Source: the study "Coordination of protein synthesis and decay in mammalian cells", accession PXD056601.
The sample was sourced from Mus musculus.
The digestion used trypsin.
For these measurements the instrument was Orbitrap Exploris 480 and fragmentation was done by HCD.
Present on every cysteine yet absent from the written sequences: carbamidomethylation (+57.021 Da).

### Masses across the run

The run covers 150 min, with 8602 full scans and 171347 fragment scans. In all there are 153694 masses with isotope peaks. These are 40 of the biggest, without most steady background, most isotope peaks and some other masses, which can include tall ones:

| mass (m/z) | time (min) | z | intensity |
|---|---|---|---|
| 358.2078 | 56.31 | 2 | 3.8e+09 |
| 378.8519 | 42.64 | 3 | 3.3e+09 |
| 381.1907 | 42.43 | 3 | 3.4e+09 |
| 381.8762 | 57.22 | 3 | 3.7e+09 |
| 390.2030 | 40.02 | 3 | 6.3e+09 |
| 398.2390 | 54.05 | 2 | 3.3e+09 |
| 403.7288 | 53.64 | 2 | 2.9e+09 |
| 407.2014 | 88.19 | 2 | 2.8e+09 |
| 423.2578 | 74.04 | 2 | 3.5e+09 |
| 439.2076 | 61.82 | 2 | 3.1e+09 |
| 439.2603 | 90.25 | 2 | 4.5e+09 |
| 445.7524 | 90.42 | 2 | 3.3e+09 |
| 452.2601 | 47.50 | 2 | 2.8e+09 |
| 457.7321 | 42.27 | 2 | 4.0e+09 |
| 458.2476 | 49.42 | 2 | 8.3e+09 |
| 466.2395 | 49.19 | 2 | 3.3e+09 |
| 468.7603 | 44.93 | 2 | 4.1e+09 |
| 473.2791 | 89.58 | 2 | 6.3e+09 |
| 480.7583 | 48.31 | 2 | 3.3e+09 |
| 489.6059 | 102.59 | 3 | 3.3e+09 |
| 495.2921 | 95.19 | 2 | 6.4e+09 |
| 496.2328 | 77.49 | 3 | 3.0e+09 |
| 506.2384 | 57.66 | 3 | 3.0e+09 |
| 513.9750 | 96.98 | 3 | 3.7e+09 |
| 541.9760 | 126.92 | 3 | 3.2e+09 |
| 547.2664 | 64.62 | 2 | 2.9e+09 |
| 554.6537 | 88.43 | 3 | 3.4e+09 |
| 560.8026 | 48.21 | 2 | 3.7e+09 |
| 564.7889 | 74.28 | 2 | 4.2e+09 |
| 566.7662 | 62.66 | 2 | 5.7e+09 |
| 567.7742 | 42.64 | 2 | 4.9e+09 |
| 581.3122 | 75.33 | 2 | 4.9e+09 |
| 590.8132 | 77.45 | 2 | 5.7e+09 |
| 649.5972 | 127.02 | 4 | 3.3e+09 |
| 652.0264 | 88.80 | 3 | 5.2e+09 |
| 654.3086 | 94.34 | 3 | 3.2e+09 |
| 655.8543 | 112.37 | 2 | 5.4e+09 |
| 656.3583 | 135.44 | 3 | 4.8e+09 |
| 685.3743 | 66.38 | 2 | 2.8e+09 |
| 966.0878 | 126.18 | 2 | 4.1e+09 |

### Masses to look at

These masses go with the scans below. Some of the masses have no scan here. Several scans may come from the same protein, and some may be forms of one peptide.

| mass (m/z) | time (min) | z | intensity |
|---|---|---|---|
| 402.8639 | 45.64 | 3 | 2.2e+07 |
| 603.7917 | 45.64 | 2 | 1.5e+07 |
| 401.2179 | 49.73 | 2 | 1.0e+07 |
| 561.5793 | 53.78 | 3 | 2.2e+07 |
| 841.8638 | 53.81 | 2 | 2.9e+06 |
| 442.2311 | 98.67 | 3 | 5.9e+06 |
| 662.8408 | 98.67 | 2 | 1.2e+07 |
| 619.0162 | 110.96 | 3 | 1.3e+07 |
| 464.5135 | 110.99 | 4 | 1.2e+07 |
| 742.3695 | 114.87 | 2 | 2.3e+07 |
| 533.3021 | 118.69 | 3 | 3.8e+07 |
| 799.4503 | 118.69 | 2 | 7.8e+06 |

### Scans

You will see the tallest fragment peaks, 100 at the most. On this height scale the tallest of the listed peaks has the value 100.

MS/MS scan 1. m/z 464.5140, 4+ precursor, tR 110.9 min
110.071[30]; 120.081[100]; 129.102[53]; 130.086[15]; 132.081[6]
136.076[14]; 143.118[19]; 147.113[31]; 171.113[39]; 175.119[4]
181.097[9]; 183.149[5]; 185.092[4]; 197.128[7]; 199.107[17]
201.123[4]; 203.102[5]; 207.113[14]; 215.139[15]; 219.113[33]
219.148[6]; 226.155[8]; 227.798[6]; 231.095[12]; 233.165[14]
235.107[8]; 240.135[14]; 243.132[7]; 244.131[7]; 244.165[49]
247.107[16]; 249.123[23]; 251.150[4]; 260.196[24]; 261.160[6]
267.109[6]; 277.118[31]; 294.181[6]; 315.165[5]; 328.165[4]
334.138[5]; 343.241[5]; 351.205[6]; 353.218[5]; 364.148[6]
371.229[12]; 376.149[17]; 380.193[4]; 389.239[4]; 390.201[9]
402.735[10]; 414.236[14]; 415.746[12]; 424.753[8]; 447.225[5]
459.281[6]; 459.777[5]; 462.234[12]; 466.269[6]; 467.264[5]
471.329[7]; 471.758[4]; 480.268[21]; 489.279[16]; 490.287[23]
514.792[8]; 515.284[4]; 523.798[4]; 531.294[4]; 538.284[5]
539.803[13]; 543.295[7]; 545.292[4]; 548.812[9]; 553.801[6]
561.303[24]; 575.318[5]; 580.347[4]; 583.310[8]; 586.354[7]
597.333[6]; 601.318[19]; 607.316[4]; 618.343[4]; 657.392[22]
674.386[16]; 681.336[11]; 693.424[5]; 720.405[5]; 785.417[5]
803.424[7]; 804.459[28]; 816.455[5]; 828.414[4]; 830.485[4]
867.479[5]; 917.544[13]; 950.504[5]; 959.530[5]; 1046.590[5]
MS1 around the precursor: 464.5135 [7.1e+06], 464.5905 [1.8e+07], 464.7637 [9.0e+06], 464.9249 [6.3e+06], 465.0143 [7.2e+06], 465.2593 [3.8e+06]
Peptide: EKLNLLHEFLQTEIK (secure, 99%)
Fragment matches:
147.113  y1
260.196  y2
389.239  y3
490.287  y4
618.343  y5
371.229  b3
424.753  b7++
489.279  b8++
129.102  y1-H2O
130.086  y1-NH3
601.318  y5-NH3
240.135  b2-H2O
353.218  b3-H2O
467.264  b4-H2O
580.347  b5-H2O
693.424  b6-H2O
830.485  b7-H2O
415.746  b7-H2O++
959.530  b8-H2O
480.268  b8-H2O++
553.801  b9-H2O++
380.193  internal LHE
390.201  internal EFL
110.071  imm H
120.081  imm F

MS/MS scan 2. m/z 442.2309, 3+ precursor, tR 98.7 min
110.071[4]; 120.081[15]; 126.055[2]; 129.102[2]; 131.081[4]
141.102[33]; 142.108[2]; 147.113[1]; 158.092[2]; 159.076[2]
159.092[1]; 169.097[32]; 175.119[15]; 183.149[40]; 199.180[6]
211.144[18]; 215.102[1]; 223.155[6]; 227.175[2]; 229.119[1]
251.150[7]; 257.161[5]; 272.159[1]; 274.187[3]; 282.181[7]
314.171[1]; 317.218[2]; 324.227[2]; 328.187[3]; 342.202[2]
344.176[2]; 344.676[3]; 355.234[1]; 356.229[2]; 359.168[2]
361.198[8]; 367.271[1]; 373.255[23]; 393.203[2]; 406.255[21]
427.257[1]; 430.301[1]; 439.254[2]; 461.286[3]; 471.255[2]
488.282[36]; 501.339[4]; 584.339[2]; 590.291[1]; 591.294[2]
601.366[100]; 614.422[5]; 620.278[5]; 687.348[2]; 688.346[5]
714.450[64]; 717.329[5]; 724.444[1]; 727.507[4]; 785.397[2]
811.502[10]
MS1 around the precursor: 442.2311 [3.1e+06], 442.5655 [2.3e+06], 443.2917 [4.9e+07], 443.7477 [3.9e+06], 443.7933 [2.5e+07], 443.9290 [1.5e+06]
Peptide: HIPLFPGSDWR (probable, 90%)
Fragment matches:
175.119  y1
361.198  y2
620.278  y5
717.329  y6
359.168  y6++
251.150  b2
461.286  b4
158.092  y1-NH3
223.155  a2
110.071  imm H
120.081  imm F
159.092  imm W

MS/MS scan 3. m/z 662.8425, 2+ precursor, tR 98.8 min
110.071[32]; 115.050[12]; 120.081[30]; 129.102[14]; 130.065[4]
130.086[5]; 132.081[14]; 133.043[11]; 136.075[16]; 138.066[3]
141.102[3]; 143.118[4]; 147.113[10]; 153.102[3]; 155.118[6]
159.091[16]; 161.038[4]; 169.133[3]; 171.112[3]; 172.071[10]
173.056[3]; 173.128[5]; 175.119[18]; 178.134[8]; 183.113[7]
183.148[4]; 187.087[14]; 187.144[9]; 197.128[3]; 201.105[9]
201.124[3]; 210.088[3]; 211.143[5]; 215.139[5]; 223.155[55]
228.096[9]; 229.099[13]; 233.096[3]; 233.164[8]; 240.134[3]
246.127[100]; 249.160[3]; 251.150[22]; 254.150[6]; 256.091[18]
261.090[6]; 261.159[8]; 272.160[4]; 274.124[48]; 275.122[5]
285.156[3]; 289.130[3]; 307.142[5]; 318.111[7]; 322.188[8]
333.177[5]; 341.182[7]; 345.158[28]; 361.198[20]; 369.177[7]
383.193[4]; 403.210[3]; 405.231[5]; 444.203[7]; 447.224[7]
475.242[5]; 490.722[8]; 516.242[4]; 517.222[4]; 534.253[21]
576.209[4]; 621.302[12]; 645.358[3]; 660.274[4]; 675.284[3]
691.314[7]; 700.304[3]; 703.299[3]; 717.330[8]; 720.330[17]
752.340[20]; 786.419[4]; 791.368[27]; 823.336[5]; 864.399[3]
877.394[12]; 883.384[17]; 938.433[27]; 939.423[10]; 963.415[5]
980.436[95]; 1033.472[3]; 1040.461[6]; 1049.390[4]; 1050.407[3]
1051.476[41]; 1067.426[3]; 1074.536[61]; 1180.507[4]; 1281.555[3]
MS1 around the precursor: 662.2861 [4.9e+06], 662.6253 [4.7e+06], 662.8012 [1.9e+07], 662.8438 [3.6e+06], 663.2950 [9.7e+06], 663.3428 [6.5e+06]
Same neutral mass as scan 2, at another charge and at about the same time. Recurring here: scan 2's b2, y1, y2 and y6.
Peptide: HIPLFPGSDWR (secure, 98%)
Fragment matches:
175.119  y1
361.198  y2
717.330  y6
864.399  y7
1074.536  y9
251.150  b2
700.304  y6-NH3
223.155  a2
110.071  imm H
120.081  imm F
159.091  imm W
Likely also present: CLAPMMSEVMR (2+, m/z 662.80): b2 274.124, b3 345.158, y5 621.302, y6 752.340, y7 883.384, y8 980.436, y9 1051.476

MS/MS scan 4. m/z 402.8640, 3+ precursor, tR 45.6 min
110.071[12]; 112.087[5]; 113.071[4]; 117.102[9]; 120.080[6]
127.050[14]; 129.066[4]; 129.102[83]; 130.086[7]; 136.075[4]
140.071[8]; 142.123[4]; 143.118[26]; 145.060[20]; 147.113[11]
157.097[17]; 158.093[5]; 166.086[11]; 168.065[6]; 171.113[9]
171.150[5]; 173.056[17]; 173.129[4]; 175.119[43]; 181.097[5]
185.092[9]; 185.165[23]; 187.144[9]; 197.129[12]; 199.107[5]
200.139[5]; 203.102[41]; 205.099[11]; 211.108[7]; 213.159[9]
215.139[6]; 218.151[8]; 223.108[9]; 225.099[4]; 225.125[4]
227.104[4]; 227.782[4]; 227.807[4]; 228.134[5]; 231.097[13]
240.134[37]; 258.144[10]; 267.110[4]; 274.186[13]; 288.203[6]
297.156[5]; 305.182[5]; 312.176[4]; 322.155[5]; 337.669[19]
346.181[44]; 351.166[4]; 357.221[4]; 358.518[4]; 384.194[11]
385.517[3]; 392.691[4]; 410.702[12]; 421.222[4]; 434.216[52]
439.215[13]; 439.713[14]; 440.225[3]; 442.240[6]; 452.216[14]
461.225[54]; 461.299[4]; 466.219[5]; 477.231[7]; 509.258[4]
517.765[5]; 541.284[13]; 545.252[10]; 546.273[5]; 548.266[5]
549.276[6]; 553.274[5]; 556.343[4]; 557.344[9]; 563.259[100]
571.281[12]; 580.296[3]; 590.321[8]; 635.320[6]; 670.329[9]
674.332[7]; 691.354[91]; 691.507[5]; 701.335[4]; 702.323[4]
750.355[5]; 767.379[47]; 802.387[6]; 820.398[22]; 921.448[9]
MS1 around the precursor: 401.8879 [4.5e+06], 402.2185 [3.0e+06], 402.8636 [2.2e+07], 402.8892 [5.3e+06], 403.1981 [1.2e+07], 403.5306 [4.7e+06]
Peptide: DGLTEKECVR (secure, 99%)
Fragment matches:
175.119  y1
274.186  y2
434.216  y3
563.259  y4
691.354  y5
346.181  y5++
820.398  y6
410.702  y6++
921.448  y7
461.225  y7++
517.765  y8++
546.273  y9++
173.056  b2
158.093  y1-NH3
545.252  y4-H2O
674.332  y5-NH3
337.669  y5-NH3++
802.387  y6-H2O
452.216  y7-H2O++
509.258  y8-NH3++
145.060  a2
258.144  a3
143.118  internal GL-CO
171.113  internal GL
187.144  internal LT-CO
197.129  internal LT-H2O
203.102  internal TE-CO
215.139  internal LT
231.097  internal TE
112.087  imm R-NH3

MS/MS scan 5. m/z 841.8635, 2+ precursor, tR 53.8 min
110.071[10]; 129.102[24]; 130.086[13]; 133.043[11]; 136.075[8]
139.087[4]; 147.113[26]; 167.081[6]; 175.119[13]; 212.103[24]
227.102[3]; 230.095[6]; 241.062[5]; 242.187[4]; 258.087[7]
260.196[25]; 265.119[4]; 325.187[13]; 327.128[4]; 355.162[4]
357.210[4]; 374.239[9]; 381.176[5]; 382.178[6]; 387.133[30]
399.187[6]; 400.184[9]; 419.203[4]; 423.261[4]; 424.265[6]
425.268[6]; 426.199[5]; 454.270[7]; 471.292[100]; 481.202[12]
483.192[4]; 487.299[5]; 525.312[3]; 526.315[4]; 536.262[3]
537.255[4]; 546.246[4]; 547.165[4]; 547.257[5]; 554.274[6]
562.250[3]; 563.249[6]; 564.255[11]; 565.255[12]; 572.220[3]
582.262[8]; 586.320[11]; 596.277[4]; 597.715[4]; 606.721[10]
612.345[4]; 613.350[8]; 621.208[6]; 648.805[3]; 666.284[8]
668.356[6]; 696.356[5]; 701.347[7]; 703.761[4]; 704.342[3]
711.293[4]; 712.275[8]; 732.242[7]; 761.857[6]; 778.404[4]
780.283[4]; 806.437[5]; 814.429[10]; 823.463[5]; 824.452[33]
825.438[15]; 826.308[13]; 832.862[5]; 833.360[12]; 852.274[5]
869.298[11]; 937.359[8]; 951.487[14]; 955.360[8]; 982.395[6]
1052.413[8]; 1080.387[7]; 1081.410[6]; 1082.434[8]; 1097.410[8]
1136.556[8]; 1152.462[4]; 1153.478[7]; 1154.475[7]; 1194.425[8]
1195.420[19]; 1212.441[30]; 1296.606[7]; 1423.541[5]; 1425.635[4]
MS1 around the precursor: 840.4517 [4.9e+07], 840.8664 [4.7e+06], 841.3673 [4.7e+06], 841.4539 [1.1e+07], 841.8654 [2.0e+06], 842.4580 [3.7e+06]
Peptide: CPECGQHLDDPNLK (secure, 99%)
Fragment matches:
147.113  y1
260.196  y2
374.239  y3
471.292  y4
586.320  y5
701.347  y6
814.429  y7
951.487  y8
1136.556  y10
1296.606  y11
648.805  y11++
1425.635  y12
761.857  y13++
258.087  b2
387.133  b3
547.165  b4
732.242  b6
869.298  b7
982.395  b8
1097.410  b9
1212.441  b10
606.721  b10++
1423.541  b12
712.275  b12++
129.102  y1-H2O
130.086  y1-NH3
242.187  y2-H2O
357.210  y3-NH3
454.270  y4-NH3
852.274  b7-NH3
483.192  b8-NH3++
1080.387  b9-NH3
1194.425  b10-H2O
1195.420  b10-NH3
597.715  b10-H2O++
703.761  b12-NH3++
133.043  a1
230.095  a2
832.862  precursor-H2O++
833.360  precursor-NH3++
212.103  internal PN
227.102  internal PE
325.187  internal PNL
327.128  internal DPN
481.202  internal HLDD
110.071  imm H

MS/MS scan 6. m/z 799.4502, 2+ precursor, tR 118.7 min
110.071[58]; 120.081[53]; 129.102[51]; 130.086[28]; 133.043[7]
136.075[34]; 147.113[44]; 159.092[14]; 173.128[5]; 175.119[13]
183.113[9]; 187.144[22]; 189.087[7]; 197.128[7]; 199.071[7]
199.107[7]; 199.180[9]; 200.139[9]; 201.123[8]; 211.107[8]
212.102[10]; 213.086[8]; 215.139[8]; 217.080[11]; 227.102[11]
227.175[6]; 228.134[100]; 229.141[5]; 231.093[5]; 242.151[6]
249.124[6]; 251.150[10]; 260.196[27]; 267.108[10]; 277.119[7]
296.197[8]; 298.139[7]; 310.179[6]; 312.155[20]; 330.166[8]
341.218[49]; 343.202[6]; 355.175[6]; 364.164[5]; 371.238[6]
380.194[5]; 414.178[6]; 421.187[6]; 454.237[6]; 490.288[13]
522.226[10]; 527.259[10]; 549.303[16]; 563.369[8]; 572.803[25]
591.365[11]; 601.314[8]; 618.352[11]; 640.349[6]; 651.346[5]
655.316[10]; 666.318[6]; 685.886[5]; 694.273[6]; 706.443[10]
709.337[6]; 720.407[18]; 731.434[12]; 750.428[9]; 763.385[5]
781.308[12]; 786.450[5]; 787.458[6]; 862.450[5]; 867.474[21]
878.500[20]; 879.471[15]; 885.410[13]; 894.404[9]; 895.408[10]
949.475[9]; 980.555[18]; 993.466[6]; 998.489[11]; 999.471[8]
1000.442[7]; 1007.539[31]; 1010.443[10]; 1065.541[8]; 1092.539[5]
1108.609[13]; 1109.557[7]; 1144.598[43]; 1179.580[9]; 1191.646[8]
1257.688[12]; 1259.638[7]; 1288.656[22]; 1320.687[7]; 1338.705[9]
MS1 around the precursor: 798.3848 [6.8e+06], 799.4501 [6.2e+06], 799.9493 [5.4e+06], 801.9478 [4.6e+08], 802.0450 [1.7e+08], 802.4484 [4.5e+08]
Against scan 1, this peptide measures about 257.14 Da lighter. The peaks in common include that scan's y1, y2, y4 and y5.
Peptide: LNLLHEFLQTEIK (secure, 99%)
Fragment matches:
147.113  y1
260.196  y2
490.288  y4
618.352  y5
731.434  y6
878.500  y7
1007.539  y8
1144.598  y9
572.803  y9++
1257.688  y10
685.886  y11++
228.134  b2
341.218  b3
591.365  b5
720.407  b6
867.474  b7
980.555  b8
1108.609  b9
1338.705  b11
129.102  y1-H2O
130.086  y1-NH3
601.314  y5-NH3
211.107  b2-NH3
1191.646  b10-H2O
1320.687  b11-H2O
200.139  a2
563.369  a5
199.180  internal LL-CO
227.175  internal LL
242.151  internal LQ
249.124  internal EF-CO
251.150  internal LH
267.108  internal HE
277.119  internal EF
380.194  internal LHE
414.178  internal HEF
527.259  internal LHEF
110.071  imm H
120.081  imm F
Likely also present: TIQFVDWCPTGFK (2+, m/z 799.89): b2 215.139, y5 549.303, y6 709.337, y7 895.408, y8 1010.443

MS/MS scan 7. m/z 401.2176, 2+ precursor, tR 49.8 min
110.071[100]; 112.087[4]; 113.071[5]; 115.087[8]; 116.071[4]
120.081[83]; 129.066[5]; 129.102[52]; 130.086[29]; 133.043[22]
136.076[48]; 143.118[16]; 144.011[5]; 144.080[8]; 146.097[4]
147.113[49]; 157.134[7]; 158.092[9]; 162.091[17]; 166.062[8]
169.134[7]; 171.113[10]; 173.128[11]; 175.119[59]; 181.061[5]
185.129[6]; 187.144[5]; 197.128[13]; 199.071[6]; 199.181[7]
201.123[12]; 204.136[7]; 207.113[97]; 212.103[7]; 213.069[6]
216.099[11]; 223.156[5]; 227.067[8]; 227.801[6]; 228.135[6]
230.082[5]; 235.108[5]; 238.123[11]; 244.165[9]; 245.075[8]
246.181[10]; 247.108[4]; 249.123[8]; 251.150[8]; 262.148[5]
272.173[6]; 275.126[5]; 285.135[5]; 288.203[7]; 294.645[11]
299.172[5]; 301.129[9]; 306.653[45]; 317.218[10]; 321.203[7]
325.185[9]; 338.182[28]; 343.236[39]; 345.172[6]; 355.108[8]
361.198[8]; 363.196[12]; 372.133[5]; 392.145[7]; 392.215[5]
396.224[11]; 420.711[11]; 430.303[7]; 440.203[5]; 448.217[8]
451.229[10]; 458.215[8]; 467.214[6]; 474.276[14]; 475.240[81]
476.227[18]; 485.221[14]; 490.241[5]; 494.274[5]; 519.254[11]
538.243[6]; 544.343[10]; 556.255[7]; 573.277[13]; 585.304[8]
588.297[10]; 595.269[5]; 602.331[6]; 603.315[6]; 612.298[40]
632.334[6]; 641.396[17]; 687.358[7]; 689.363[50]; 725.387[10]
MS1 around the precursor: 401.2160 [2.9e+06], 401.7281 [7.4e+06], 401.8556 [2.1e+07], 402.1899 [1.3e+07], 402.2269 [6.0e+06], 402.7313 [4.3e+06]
Peptide: CPNLAVK (probable, 90%)
Fragment matches:
147.113  y1
246.181  y2
317.218  y3
430.303  y4
544.343  y5
641.396  y6
321.203  y6++
372.133  b3
485.221  b4
556.255  b5
129.102  y1-H2O
130.086  y1-NH3
355.108  b3-NH3
538.243  b5-H2O
133.043  a1
392.215  precursor-H2O++

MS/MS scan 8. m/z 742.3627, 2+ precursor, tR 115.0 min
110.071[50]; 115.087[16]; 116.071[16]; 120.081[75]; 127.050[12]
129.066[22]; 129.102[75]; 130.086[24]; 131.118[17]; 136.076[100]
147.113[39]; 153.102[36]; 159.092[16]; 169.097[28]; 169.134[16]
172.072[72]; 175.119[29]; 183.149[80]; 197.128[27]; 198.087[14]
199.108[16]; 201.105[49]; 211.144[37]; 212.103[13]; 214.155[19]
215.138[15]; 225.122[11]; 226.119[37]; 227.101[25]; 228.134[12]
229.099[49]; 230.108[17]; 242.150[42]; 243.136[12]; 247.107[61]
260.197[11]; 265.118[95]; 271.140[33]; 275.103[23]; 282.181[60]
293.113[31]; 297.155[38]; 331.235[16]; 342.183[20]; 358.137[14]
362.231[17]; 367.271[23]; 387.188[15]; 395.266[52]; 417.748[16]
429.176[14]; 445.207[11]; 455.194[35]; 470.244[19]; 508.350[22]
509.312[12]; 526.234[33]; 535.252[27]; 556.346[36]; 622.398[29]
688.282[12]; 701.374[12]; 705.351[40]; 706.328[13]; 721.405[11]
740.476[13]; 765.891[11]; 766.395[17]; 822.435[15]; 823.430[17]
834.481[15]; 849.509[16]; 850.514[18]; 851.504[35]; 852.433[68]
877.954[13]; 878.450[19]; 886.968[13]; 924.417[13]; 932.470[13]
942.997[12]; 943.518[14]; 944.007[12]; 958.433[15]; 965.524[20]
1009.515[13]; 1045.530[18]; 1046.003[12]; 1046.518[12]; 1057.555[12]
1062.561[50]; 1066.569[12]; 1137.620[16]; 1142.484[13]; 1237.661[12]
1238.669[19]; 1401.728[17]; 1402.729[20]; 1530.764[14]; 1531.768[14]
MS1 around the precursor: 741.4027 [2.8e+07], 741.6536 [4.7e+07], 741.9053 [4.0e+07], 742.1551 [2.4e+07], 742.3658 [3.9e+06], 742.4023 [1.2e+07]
Peptide: EYEPIFGLMQEK (secure, 99%)
Fragment matches:
147.113  y1
535.252  y4
705.351  y6
852.433  y7
965.524  y8
1062.561  y9
293.113  b2
129.102  y1-H2O
130.086  y1-NH3
387.188  y3-NH3
1045.530  y9-NH3
275.103  b2-H2O
265.118  a2
120.081  imm F
136.076  imm Y
Likely also present: IPALLNTQPMLQLEYTATDRHPQALK (4+, m/z 741.40): b2 211.144, y2 260.197, b3 282.181, y3 331.235, b4 395.266, b5 508.350, y5 556.346, y7 849.509, y11 1237.661

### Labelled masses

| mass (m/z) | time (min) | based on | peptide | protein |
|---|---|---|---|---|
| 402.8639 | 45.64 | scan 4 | DGLTEKECVR | Dnmt1 |
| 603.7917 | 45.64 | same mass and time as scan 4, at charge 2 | DGLTEKECVR | Dnmt1 |
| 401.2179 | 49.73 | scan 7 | CPNLAVK | Dnmt1 |
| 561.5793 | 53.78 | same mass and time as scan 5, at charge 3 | CPECGQHLDDPNLK | Dnmt1 |
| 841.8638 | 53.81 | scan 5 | CPECGQHLDDPNLK | Dnmt1 |
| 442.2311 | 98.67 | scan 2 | HIPLFPGSDWR | Dnmt1 |
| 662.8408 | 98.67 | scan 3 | HIPLFPGSDWR | Dnmt1 |
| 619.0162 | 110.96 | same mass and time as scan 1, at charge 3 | EKLNLLHEFLQTEIK | Dnmt1 |
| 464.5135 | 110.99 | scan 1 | EKLNLLHEFLQTEIK | Dnmt1 |
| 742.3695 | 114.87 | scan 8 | EYEPIFGLMQEK | Dnmt1 |
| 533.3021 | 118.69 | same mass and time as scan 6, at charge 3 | LNLLHEFLQTEIK | Dnmt1 |
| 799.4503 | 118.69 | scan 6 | LNLLHEFLQTEIK | Dnmt1 |

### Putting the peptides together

- Scans 1, 2, 3, 4, 5, 6, 7 and 8: 7 peptides of DNA (cytosine-5)-methyltransferase 1 (Dnmt1, P13864). These scans cover residues 34-58, 359-372, 500-511, 694-700 and 1430-1440 of its 1620 residues.